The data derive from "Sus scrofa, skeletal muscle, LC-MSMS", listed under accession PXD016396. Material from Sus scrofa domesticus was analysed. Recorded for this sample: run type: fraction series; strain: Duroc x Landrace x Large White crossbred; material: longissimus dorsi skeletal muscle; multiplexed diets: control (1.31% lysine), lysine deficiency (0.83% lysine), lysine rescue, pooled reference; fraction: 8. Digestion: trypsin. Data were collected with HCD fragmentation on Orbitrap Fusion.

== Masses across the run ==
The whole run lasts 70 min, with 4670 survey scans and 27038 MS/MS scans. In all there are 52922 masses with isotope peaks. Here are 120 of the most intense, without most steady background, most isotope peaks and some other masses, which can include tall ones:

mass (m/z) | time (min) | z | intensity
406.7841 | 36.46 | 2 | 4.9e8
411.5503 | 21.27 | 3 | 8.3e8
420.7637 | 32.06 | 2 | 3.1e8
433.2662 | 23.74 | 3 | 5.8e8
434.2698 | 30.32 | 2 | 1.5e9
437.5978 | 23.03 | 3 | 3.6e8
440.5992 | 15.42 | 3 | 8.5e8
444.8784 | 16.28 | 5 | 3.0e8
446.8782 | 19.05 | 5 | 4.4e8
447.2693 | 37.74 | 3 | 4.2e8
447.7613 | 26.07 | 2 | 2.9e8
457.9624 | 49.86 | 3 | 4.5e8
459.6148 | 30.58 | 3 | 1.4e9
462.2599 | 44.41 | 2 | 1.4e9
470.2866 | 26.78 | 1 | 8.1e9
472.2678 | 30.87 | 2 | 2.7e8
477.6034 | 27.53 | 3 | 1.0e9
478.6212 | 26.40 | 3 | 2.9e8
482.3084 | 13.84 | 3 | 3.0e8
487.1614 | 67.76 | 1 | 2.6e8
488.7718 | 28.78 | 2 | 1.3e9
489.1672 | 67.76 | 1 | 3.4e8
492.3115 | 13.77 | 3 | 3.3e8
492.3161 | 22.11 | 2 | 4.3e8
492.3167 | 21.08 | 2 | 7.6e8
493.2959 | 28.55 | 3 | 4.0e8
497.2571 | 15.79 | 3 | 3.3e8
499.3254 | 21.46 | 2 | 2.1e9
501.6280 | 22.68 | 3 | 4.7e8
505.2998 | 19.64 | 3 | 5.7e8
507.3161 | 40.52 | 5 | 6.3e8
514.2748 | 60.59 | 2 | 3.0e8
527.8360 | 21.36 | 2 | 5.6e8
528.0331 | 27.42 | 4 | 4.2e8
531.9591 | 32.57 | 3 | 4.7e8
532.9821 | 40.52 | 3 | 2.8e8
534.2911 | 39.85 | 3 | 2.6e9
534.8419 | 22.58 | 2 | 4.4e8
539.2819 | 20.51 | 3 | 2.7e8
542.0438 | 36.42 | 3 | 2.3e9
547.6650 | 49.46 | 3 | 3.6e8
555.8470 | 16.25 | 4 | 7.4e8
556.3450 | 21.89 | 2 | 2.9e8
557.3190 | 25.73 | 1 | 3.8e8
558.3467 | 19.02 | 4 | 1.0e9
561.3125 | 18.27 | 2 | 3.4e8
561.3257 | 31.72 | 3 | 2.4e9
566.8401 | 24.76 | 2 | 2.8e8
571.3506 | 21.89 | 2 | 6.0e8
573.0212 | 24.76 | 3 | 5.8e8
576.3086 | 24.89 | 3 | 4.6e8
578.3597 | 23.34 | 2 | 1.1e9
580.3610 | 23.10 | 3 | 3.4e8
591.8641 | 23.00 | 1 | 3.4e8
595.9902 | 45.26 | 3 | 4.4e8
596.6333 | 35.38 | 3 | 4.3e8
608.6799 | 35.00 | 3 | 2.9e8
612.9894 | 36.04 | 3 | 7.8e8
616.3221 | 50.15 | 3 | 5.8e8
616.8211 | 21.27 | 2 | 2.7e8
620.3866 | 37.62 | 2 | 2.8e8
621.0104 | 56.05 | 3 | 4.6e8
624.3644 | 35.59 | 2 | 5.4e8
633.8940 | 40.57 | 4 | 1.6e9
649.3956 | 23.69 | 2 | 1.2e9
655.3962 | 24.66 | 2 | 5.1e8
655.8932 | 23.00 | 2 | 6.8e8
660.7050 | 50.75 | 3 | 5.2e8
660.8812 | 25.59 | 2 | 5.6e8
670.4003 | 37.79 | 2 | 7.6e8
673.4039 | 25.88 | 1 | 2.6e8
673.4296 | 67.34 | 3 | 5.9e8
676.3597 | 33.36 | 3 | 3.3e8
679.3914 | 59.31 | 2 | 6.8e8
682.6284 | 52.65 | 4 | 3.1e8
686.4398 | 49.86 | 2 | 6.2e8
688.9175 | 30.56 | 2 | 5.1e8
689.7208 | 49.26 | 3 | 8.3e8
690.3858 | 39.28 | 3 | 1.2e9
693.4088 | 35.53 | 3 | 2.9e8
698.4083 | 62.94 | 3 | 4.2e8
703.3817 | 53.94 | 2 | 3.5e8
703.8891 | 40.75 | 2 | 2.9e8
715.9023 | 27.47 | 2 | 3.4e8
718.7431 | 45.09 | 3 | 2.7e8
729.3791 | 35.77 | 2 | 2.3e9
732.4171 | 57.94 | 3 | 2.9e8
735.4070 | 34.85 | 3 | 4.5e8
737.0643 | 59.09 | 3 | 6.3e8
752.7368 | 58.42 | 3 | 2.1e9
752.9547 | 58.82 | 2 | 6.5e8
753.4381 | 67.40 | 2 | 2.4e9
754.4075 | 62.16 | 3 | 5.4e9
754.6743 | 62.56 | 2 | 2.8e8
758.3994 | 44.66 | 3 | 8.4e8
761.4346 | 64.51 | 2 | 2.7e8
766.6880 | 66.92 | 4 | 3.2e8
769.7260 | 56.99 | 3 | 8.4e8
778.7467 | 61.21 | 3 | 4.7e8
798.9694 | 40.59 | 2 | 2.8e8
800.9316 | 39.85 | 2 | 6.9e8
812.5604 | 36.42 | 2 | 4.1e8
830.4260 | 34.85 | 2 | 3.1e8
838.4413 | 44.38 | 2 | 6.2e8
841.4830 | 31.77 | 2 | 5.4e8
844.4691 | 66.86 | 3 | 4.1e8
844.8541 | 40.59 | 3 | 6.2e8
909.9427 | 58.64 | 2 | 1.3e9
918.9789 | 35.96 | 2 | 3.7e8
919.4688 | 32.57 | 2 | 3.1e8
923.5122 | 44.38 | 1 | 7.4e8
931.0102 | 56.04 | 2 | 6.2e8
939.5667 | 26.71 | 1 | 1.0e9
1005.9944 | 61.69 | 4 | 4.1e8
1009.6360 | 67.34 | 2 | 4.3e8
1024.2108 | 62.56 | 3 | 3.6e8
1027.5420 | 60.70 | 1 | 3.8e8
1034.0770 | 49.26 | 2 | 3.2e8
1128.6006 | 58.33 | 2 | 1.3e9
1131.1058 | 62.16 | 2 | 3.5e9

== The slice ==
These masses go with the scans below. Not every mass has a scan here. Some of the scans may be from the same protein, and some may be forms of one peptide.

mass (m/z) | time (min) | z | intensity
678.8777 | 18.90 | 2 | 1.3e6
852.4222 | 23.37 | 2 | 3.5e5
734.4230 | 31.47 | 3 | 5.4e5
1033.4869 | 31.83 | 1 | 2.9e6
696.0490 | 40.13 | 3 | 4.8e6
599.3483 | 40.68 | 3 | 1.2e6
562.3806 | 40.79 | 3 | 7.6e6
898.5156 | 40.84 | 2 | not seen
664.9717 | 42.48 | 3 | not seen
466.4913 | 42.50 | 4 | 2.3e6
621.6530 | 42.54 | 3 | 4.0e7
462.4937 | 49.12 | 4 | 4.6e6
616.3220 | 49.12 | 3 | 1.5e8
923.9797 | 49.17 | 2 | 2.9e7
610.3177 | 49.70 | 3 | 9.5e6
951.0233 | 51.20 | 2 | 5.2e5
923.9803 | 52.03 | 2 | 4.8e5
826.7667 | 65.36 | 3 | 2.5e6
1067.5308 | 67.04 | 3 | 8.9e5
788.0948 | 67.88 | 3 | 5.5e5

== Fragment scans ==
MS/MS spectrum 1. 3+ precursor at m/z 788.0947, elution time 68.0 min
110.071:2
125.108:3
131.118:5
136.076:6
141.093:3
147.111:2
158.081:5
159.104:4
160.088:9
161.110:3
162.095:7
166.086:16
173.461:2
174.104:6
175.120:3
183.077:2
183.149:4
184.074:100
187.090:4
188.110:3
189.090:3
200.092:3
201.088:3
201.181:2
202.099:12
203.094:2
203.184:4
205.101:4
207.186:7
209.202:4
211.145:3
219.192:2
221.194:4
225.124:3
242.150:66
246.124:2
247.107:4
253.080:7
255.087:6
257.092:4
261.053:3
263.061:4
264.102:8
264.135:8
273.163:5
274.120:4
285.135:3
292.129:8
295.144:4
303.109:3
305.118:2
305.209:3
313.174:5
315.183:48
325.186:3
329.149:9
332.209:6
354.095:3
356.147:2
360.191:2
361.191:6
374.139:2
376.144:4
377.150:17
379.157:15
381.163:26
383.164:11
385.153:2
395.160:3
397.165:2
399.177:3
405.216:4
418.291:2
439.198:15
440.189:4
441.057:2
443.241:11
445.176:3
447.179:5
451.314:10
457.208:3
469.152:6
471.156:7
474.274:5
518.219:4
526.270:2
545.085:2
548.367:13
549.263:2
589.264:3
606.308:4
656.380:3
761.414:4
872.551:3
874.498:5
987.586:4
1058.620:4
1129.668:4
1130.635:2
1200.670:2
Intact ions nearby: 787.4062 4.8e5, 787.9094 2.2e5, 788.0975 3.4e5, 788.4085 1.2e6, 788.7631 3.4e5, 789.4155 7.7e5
Proposed peptide: none found

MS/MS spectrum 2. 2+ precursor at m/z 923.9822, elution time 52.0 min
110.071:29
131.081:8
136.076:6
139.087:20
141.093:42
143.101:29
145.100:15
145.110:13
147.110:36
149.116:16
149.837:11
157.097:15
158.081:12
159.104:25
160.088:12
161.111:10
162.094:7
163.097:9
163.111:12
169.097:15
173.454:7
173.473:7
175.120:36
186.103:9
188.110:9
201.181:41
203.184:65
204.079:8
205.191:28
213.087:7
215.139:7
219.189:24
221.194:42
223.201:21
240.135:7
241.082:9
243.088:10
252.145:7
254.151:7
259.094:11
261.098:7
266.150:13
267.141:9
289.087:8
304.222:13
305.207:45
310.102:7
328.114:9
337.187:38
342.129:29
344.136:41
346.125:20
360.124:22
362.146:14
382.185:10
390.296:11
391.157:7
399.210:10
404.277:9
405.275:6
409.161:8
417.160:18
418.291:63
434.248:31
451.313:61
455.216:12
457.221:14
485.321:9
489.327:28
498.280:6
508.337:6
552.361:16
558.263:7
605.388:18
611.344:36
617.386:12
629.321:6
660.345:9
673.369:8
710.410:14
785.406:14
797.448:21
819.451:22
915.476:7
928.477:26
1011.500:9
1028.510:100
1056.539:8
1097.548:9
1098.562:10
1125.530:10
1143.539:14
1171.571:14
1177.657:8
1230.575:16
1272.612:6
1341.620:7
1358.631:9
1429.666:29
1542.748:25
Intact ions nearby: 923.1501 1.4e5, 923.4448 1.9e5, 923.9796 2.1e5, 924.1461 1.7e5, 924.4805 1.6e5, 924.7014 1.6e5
Proposed peptide: (+304.21)-LAQSN(+0.98)GWGVMVSHR
Confidence: 99%
Source protein: Beta-enolase (ENO3, Q1KYT0)
Assignments: 175.120 = y1, 399.210 = y3, 498.280 = y4, 629.321 = y5, 785.406 = y7, 1028.510 = y9, 1143.539 = y10, 1230.575 = y11, 1358.631 = y12, 1429.666 = y13, 418.291 = b1, 489.327 = b2, 617.386 = b3, 819.451 = b5, 382.185 = y3-NH3, 1125.530 = y10-H2O, 1341.620 = y12-NH3, 390.296 = a1, 915.476 = precursor-NH3^2, 110.071 = immonium H

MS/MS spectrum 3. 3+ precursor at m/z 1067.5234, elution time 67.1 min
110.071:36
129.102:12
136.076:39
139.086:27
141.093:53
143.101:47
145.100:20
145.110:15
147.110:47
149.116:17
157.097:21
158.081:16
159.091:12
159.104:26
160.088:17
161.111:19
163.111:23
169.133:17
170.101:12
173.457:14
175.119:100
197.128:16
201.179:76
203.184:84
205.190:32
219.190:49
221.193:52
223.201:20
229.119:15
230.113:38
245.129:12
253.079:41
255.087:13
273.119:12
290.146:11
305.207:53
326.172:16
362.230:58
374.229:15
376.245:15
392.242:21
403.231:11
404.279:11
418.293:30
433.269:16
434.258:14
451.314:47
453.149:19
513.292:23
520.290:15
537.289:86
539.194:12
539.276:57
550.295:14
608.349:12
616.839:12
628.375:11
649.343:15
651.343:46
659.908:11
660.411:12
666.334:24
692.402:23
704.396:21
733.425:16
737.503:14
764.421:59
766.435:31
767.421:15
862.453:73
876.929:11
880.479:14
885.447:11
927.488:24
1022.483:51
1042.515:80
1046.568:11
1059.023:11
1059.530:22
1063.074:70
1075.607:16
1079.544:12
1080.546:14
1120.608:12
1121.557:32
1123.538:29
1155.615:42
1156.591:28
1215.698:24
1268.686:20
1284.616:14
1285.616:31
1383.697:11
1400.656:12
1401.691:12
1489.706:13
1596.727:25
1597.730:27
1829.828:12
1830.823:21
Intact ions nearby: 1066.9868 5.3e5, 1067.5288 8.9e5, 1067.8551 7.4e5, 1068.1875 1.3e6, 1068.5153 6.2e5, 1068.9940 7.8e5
Proposed peptide: (+304.21)-SQMIYDIIDNSQGFYVC(+57.02)PVEPQHR
Confidence: 99%
Source protein: Phosphoserine aminotransferase (PSAT1, A0A4X1W158)
Assignments: 175.119 = y1, 537.289 = y4, 666.334 = y5, 862.453 = y7, 1022.483 = y8, 1121.557 = y9, 1284.616 = y10, 392.242 = b1, 651.343 = b3, 764.421 = b4, 927.488 = b5, 1042.515 = b6, 1155.615 = b7, 1268.686 = b8, 1383.697 = b9, 273.119 = int. SQG, 326.172 = int. PVE, 110.071 = immonium H, 136.076 = immonium Y

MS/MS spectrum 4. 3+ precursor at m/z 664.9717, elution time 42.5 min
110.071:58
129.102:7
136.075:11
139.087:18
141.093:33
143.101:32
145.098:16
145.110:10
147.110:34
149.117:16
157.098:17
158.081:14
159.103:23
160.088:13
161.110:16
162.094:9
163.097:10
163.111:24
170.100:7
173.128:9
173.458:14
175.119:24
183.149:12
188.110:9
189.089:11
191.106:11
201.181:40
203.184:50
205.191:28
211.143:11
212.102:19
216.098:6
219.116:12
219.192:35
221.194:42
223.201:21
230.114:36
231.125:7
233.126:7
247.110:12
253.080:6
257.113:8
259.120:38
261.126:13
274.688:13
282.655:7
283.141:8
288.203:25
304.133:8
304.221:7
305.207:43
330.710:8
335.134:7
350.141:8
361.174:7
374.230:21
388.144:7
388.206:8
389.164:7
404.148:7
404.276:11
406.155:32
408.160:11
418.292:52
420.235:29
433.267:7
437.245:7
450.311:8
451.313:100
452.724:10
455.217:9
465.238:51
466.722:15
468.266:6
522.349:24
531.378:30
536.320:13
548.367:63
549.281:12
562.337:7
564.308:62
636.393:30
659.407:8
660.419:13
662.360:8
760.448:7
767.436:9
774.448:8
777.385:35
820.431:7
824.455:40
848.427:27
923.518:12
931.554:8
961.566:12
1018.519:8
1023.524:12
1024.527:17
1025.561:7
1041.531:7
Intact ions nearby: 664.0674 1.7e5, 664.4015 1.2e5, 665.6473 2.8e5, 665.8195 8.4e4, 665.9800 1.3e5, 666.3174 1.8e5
Proposed peptide: unidentified

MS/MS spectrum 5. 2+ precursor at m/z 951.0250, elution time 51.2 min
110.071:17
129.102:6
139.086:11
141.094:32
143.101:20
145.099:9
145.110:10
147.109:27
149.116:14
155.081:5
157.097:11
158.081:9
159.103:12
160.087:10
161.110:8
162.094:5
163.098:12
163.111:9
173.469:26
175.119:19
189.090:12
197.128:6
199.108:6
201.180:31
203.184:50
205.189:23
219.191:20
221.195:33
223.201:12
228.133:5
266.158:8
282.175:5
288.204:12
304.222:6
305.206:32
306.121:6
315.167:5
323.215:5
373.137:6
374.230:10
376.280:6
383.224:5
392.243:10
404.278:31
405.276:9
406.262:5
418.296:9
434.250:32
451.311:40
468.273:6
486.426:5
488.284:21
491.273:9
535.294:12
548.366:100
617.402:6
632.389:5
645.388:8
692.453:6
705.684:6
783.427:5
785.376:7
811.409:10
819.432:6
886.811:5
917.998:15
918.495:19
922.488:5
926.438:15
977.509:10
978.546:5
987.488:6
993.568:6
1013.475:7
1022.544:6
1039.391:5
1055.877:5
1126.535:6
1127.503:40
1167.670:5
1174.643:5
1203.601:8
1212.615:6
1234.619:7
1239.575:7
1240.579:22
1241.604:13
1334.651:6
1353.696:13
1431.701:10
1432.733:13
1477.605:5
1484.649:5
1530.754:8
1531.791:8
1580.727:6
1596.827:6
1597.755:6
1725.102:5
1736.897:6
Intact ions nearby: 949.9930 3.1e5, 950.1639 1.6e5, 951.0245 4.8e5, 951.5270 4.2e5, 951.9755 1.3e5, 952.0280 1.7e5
Proposed peptide: (+304.21)-ETFEDSNLIPK(+304.21)
Confidence: 99%
Source protein: Asparagine synthetase [glutamine-hydrolyzing] (A0A480HJT1)
Assignments: 451.311 = y1, 548.366 = y2, 434.250 = b1, 535.294 = b2, 811.409 = b4, 926.438 = b5, 1013.475 = b6, 1127.503 = b7, 1240.579 = b8, 1353.696 = b9, 1432.733 = b10-H2O, 406.262 = a1

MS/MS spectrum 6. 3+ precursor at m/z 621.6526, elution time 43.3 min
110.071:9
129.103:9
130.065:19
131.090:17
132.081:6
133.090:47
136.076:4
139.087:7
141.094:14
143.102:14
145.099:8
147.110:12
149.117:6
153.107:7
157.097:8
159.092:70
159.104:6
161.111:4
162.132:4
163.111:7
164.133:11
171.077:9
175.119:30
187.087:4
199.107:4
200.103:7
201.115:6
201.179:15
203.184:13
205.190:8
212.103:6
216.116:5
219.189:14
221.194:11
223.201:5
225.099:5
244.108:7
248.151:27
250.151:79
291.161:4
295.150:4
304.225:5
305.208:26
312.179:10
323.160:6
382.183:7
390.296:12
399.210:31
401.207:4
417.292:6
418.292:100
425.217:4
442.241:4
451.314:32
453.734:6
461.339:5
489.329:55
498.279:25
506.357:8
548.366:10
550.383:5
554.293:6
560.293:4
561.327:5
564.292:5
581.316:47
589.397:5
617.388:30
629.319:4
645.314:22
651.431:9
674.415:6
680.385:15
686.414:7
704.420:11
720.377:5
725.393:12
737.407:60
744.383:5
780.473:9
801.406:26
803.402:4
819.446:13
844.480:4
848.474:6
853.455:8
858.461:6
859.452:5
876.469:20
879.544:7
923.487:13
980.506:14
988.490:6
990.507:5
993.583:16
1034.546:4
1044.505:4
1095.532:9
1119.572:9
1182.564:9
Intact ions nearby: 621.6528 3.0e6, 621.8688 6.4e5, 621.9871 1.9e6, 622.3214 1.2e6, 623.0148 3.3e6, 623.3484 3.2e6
Against scan 2, the neutral mass is about 15.99 Da heavier. The peaks in common include that scan's b1, b2, b3, b5, y1, y3 and y4. Moved by the same mass: scan 2's y5 to 645.314, y7 to 801.406, y9 to 1044.505.
Proposed peptide: (+304.21)-LAQSN(+0.98)GWGVM(+15.99)VSHR
Confidence: 99%
Source protein: Beta-enolase (ENO3, Q1KYT0)
Assignments: 175.119 = y1, 312.179 = y2, 399.210 = y3, 498.279 = y4, 645.314 = y5, 323.160 = y5^2, 744.383 = y6, 801.406 = y7, 401.207 = y7^2, 1044.505 = y9, 418.292 = b1, 489.329 = b2, 617.388 = b3, 704.420 = b4, 819.446 = b5, 876.469 = b6, 1119.572 = b8, 295.150 = y2-NH3, 382.183 = y3-NH3, 581.316 = y5-CH4SO, 291.161 = y5-CH4SO^2, 680.385 = y6-CH4SO, 737.407 = y7-CH4SO, 923.487 = y8-CH4SO, 980.506 = y9-CH4SO, 1095.532 = y10-CH4SO, 1182.564 = y11-CH4SO, 686.414 = b4-H2O, 858.461 = b6-H2O, 859.452 = b6-NH3, 390.296 = a1, 461.339 = a2, 589.397 = a3, 848.474 = a6, 110.071 = immonium H, 159.092 = immonium W

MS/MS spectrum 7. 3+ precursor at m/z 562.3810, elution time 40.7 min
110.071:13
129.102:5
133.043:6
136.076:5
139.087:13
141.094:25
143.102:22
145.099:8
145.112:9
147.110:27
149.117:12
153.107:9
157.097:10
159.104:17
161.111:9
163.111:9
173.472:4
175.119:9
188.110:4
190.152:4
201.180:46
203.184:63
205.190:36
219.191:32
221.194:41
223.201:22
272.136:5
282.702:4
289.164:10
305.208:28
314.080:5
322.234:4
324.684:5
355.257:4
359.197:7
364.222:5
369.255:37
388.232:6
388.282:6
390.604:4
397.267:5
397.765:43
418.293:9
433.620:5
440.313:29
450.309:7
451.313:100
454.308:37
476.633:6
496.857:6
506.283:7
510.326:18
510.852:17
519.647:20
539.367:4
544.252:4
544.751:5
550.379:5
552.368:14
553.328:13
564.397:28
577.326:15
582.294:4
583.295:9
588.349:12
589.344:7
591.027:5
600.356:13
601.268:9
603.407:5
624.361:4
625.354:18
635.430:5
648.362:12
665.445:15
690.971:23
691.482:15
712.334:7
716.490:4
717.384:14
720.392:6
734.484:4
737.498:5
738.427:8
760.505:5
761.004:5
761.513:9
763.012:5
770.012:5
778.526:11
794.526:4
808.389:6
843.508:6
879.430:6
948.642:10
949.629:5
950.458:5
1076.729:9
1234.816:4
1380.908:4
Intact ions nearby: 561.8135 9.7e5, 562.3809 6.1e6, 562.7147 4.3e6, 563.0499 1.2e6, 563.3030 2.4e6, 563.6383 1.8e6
Proposed peptide: no confident match

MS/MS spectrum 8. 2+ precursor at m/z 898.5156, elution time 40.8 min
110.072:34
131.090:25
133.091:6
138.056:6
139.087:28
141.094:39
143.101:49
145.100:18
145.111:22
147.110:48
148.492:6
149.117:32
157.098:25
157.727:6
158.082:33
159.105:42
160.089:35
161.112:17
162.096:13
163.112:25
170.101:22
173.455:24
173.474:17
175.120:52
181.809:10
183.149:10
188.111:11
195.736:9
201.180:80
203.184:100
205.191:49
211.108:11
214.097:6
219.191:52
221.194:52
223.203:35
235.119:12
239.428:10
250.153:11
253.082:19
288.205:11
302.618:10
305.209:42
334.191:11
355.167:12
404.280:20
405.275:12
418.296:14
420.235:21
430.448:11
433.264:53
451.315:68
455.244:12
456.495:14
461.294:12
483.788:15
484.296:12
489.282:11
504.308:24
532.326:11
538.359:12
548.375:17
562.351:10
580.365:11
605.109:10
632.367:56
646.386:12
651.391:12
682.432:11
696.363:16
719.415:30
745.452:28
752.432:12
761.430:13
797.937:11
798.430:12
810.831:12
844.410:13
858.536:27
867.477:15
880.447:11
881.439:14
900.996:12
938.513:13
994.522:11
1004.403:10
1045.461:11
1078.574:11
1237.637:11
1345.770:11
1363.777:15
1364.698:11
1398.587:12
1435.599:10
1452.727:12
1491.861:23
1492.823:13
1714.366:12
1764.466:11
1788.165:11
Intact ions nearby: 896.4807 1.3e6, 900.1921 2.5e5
Proposed peptide: (+304.21)-QAQILASEAEK(+304.21)
Confidence: 99%
Source protein: Stomatin-like protein 2, mitochondrial (STOML2, A0A8D1LTP0)
Assignments: 451.315 = y1, 580.365 = y2, 651.391 = y3, 867.477 = y5, 938.513 = y6, 1363.777 = y10, 433.264 = b1, 504.308 = b2, 632.367 = b3, 745.452 = b4, 858.536 = b5, 562.351 = y2-H2O, 1345.770 = y10-H2O, 405.275 = a1

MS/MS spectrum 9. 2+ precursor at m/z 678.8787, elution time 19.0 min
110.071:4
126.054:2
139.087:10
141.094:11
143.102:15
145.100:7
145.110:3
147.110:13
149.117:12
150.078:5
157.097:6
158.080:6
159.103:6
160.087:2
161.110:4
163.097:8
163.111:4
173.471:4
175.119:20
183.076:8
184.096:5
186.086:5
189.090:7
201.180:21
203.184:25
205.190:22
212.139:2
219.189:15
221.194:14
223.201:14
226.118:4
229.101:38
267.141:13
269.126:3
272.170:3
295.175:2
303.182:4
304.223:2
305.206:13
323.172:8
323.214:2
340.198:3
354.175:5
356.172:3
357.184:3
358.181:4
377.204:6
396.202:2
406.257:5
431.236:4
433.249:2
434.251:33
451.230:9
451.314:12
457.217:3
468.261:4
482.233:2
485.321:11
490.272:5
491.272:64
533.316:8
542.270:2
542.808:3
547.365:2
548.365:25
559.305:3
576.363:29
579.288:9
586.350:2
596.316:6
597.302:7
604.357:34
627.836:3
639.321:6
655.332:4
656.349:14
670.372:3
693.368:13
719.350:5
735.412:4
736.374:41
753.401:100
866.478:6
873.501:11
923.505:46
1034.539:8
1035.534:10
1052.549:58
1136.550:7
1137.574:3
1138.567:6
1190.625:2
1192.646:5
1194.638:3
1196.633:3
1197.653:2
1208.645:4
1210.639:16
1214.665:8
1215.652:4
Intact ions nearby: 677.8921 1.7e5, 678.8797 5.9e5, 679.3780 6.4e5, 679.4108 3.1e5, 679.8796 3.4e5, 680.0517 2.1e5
Proposed peptide: (+304.21)-EGIPPQQQR
Confidence: 99%
Source protein: Ubiquitin-like protein NEDD8 (NEDD8, A0A8D1PUQ9)
Assignments: 175.119 = y1, 303.182 = y2, 431.236 = y3, 559.305 = y4, 656.349 = y5, 753.401 = y6, 377.204 = y6^2, 866.478 = y7, 923.505 = y8, 434.251 = b1, 491.272 = b2, 604.357 = b3, 542.270 = y4-NH3, 639.321 = y5-NH3, 736.374 = y6-NH3, 586.350 = b3-H2O, 406.257 = a1, 576.363 = a3, 670.372 = precursor-NH3^2, 323.172 = int. PPQ, 354.175 = int. PQQ, 451.230 = int. PPQQ, 482.233 = int. PQQQ, 579.288 = int. PPQQQ

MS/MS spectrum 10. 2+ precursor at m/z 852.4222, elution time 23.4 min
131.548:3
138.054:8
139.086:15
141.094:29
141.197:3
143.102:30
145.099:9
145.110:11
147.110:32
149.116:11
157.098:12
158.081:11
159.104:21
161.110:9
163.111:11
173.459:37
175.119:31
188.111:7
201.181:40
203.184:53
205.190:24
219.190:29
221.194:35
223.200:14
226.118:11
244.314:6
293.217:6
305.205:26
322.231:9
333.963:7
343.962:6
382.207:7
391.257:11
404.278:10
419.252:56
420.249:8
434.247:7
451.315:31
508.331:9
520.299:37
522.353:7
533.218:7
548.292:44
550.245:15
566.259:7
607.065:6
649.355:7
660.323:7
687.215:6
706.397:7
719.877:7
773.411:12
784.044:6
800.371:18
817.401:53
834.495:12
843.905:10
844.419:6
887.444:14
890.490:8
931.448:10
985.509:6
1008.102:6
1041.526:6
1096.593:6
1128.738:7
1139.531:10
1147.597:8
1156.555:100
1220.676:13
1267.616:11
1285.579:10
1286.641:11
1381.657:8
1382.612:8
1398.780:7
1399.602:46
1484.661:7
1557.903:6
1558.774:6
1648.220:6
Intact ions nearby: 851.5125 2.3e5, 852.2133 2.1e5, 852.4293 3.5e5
Proposed peptide: (+304.21)-NEPQNPGINC(+57.02)TR
Confidence: 85%
Source protein: Ras-related protein Rab-5A (RAB5A, Q06AU6)
Assignments: 175.119 = y1, 550.245 = y4, 817.401 = y7, 931.448 = y8, 1156.555 = y10, 1285.579 = y11, 419.252 = b1, 548.292 = b2, 773.411 = b4, 887.444 = b5, 1041.526 = b7, 533.218 = y4-NH3, 800.371 = y7-NH3, 1139.531 = y10-NH3, 391.257 = a1, 520.299 = a2, 843.905 = precursor-NH3^2, 382.207 = int. NPGI

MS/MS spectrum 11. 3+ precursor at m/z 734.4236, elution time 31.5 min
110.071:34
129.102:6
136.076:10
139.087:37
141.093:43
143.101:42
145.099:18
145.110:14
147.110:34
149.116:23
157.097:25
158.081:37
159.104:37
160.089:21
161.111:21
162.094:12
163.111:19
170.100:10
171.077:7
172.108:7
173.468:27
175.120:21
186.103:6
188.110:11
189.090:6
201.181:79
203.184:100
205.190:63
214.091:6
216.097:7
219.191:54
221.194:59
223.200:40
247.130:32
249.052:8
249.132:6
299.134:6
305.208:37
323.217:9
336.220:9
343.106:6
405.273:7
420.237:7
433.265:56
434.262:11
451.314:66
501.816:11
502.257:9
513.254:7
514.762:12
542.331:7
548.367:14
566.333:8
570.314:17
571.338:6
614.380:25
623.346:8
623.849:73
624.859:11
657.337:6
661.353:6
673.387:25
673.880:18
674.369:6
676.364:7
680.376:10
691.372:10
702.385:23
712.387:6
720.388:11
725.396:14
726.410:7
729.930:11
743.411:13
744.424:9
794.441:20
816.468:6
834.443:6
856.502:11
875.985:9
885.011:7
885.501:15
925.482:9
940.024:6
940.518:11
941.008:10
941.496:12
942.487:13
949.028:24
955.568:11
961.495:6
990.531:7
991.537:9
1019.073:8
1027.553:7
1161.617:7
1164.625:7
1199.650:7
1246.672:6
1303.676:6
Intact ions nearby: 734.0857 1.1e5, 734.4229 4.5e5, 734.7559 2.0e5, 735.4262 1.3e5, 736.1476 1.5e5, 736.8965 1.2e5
Proposed peptide: (+304.21)-QHK(+304.21)EDVLEYK(+304.21)
Confidence: 99%
Source protein: NADH dehydrogenase [ubiquinone] 1 subunit C1, mitochondrial (A0A8D0MDB5)
Assignments: 451.314 = y1, 614.380 = y2, 743.411 = y3, 856.502 = y4, 955.568 = y5, 1199.650 = y7, 816.468 = y8^2, 885.011 = y9^2, 433.265 = b1, 501.816 = b3^2, 566.333 = b4^2, 1246.672 = b5, 623.849 = b5^2, 673.387 = b6^2, 729.930 = b7^2, 794.441 = b8^2, 875.985 = b9^2, 725.396 = y3-H2O, 726.410 = y3-NH3, 420.237 = y4-NH3^2, 405.273 = a1, 542.331 = a2, 110.071 = immonium H, 136.076 = immonium Y, 305.208 = tag ion

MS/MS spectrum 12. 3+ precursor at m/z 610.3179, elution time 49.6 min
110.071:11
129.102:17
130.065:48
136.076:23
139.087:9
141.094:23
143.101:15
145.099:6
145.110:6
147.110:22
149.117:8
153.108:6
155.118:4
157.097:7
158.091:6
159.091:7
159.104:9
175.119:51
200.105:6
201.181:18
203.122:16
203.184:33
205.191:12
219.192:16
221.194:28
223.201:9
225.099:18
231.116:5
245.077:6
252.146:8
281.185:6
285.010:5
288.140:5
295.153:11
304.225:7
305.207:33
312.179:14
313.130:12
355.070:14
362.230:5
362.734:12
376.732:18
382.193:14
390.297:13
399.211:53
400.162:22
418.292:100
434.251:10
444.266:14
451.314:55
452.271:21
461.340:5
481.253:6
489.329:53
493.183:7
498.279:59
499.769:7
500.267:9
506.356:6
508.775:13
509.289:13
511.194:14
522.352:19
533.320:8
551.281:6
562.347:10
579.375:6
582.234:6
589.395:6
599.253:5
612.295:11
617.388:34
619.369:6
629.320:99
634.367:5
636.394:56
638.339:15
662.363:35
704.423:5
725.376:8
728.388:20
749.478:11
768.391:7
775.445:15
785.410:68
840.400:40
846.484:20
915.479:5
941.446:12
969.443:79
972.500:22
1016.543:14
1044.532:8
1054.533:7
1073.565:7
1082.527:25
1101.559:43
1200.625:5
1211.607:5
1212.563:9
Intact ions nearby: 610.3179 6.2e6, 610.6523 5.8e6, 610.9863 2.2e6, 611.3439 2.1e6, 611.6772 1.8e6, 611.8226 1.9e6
Relative to scan 2, this peptide measures about 18.02 Da lighter. Shared peaks include scan 2's b1, b2, b3, y1, y3, y4, y5 and y7. Shifted by that mass: scan 2's y11 to 1212.563.
Proposed peptide: (+304.21)-LAQSN(-17.03)GWGVMVSHR
Confidence: 70%
Source protein: Beta-enolase (ENO3, Q1KYT0), if the peptide is right
Assignments: 175.119 = y1, 312.179 = y2, 399.211 = y3, 200.105 = y3^2, 498.279 = y4, 629.320 = y5, 728.388 = y6, 785.410 = y7, 1212.563 = y11, 418.292 = b1, 489.329 = b2, 617.388 = b3, 704.423 = b4, 1044.532 = b7, 1101.559 = b8, 1200.625 = b9, 158.091 = y1-NH3, 295.153 = y2-NH3, 481.253 = y4-NH3, 612.295 = y5-NH3, 768.391 = y7-NH3, 390.297 = a1, 461.340 = a2, 589.395 = a3, 1016.543 = a7, 1073.565 = a8, 288.140 = int. GVM, 110.071 = immonium H, 159.091 = immonium W

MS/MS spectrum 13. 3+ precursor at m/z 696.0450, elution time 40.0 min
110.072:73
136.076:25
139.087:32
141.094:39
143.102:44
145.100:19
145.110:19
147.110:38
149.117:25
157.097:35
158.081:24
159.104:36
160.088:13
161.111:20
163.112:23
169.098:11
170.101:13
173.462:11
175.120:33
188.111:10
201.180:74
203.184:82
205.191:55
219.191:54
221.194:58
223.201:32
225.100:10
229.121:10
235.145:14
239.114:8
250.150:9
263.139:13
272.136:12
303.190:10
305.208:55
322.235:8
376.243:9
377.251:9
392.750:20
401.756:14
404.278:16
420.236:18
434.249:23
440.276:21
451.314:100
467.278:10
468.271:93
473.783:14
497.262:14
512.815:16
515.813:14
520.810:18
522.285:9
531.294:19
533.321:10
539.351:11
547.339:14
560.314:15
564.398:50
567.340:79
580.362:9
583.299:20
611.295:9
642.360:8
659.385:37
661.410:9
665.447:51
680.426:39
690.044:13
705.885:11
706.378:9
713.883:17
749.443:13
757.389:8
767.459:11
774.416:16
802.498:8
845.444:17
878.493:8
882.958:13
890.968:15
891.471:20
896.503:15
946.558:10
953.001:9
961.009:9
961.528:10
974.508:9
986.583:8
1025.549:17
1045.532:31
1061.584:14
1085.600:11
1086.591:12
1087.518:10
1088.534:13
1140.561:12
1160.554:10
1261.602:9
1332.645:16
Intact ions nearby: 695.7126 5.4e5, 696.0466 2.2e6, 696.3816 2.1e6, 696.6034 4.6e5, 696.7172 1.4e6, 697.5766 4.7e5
Proposed peptide: (+304.21)-YVISEEN(+0.98)GSHTLK(+304.21)
Confidence: 99%
Source protein: Ig-like domain-containing protein (A0A8D0VAP5)
Assignments: 451.314 = y1, 564.398 = y2, 665.447 = y3, 802.498 = y4, 401.756 = y4^2, 946.558 = y6, 473.783 = y6^2, 1061.584 = y7, 531.294 = y7^2, 468.271 = b1, 567.340 = b2, 680.426 = b3, 767.459 = b4, 896.503 = b5, 1025.549 = b6, 1140.561 = b7, 392.750 = y4-H2O^2, 522.285 = y7-H2O^2, 749.443 = b4-H2O, 878.493 = b5-H2O, 440.276 = a1, 539.351 = a2, 690.044 = precursor-H2O^3, 110.072 = immonium H, 136.076 = immonium Y

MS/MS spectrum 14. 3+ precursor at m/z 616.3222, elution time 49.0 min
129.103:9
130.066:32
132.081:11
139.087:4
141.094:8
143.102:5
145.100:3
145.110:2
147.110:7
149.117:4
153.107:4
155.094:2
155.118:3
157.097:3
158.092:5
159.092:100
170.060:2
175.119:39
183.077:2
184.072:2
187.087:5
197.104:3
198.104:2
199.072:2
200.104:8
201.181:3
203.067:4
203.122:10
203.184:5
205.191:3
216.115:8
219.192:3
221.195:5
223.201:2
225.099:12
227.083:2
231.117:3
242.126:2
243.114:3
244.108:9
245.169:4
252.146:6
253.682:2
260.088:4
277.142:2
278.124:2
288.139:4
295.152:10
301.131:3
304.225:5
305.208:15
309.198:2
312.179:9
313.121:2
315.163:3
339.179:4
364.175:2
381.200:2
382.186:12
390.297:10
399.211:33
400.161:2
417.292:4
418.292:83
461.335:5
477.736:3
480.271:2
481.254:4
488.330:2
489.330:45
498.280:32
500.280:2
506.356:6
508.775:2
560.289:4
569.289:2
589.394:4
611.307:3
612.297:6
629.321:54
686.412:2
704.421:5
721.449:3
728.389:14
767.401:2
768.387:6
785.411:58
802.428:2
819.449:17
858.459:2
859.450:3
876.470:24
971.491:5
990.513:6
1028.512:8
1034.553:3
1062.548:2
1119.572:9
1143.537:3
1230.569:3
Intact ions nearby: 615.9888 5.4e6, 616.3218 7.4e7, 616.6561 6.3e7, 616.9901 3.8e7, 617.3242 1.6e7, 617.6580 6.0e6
The same neutral mass as scan 2, at another charge, but 3 min earlier. The peaks in common include that scan's y1, y3, y4, y5, y7, y9, y10 and y11.
Proposed peptide: (+304.21)-LAQSN(+0.98)GWGVMVSHR
Confidence: 99%
Source protein: Beta-enolase (ENO3, Q1KYT0)
Assignments: 175.119 = y1, 312.179 = y2, 399.211 = y3, 498.280 = y4, 629.321 = y5, 315.163 = y5^2, 728.389 = y6, 785.411 = y7, 971.491 = y8, 1028.512 = y9, 1143.537 = y10, 1230.569 = y11, 418.292 = b1, 489.330 = b2, 704.421 = b4, 819.449 = b5, 876.470 = b6, 1062.548 = b7, 1119.572 = b8, 158.092 = y1-NH3, 295.152 = y2-NH3, 381.200 = y3-H2O, 382.186 = y3-NH3, 480.271 = y4-H2O, 481.254 = y4-NH3, 611.307 = y5-H2O, 612.297 = y5-NH3, 767.401 = y7-H2O, 768.387 = y7-NH3, 477.736 = y8-NH3^2, 686.412 = b4-H2O, 802.428 = b5-NH3, 858.459 = b6-H2O, 859.450 = b6-NH3, 390.297 = a1, 461.335 = a2, 589.394 = a3, 1034.553 = a7, 129.103 = int. GV-CO, 157.097 = int. GV, 197.104 = int. SH-CO, 200.104 = int. AQ, 203.067 = int. SN(+0.98), 203.122 = int. VM-CO, 216.115 = int. GW-CO, 225.099 = int. SH, 231.117 = int. VM, 244.108 = int. GW, 260.088 = int. SN(+0.98)G, 288.139 = int. GVM, 301.131 = int. GWG, 159.092 = immonium W

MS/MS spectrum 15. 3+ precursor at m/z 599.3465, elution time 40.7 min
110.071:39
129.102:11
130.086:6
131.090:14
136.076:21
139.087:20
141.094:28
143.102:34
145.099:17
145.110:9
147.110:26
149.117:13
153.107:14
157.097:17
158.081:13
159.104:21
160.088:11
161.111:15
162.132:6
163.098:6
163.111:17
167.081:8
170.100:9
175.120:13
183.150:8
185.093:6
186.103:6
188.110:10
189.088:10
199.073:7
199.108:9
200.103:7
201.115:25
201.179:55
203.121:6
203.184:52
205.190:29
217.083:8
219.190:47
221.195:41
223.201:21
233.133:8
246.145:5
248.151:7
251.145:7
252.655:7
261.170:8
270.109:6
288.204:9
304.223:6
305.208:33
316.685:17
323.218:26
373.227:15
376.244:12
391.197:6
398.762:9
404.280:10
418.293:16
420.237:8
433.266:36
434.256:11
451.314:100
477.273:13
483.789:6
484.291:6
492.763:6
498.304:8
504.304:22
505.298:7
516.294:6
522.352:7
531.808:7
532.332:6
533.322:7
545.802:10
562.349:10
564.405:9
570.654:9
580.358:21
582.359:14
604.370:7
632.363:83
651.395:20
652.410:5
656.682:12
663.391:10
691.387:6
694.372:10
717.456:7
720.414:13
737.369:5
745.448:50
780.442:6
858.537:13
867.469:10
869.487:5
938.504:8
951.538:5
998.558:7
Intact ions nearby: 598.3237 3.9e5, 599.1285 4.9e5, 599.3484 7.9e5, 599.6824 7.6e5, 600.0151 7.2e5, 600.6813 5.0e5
The same neutral mass as scan 8, at another charge and at about the same time. Recurring here: scan 8's b3, b4, b5, y1, y2, y3, y5 and y6.
Proposed peptide: (+304.21)-QAQILASEAEK(+304.21)
Confidence: 99%
Source protein: Stomatin-like protein 2, mitochondrial (STOML2, A0A8D1LTP0)
Assignments: 451.314 = y1, 580.358 = y2, 651.395 = y3, 780.442 = y4, 867.469 = y5, 938.504 = y6, 433.266 = b1, 504.304 = b2, 632.363 = b3, 745.448 = b4, 858.537 = b5, 562.349 = y2-H2O, 604.370 = a3, 717.456 = a4

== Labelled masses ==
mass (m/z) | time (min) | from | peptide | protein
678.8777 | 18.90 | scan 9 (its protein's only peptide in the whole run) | (+304.21)-EGIPPQQQR | NEDD8 (rests on one peptide)
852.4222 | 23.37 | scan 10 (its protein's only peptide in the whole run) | (+304.21)-NEPQNPGINC(+57.02)TR | RAB5A (rests on one peptide)
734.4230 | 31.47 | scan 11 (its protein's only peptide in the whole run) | (+304.21)-QHK(+304.21)EDVLEYK(+304.21) | NADH dehydrogenase [ubiquinone] 1 subunit C1, mitochondrial (A0A8D0MDB5) (rests on one peptide)
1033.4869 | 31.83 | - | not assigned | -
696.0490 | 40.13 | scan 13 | (+304.21)-YVISEEN(+0.98)GSHTLK(+304.21) | Ig-like domain-containing protein (A0A8D0VAP5)
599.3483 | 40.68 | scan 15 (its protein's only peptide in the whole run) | (+304.21)-QAQILASEAEK(+304.21) | STOML2 (rests on one peptide)
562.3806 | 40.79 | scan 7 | not assigned | -
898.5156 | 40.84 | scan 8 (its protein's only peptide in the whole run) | (+304.21)-QAQILASEAEK(+304.21) | STOML2 (rests on one peptide)
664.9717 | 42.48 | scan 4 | not assigned | -
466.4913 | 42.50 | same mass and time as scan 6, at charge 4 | (+304.21)-LAQSN(+0.98)GWGVM(+15.99)VSHR | ENO3
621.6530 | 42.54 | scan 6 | (+304.21)-LAQSN(+0.98)GWGVM(+15.99)VSHR | ENO3
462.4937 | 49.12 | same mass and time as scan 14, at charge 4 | (+304.21)-LAQSN(+0.98)GWGVMVSHR | ENO3
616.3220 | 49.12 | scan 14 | (+304.21)-LAQSN(+0.98)GWGVMVSHR | ENO3
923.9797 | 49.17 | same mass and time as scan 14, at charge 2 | (+304.21)-LAQSN(+0.98)GWGVMVSHR | ENO3
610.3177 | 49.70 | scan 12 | (+304.21)-LAQSN(-17.03)GWGVMVSHR (uncertain) | ENO3, if the peptide is right
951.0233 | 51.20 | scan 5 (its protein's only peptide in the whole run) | (+304.21)-ETFEDSNLIPK(+304.21) | Asparagine synthetase [glutamine-hydrolyzing] (A0A480HJT1) (rests on one peptide)
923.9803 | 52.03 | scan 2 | (+304.21)-LAQSN(+0.98)GWGVMVSHR | ENO3
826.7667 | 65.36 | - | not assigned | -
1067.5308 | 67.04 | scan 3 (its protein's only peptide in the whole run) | (+304.21)-SQMIYDIIDNSQGFYVC(+57.02)PVEPQHR | PSAT1 (rests on one peptide)
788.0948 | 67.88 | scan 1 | not assigned | -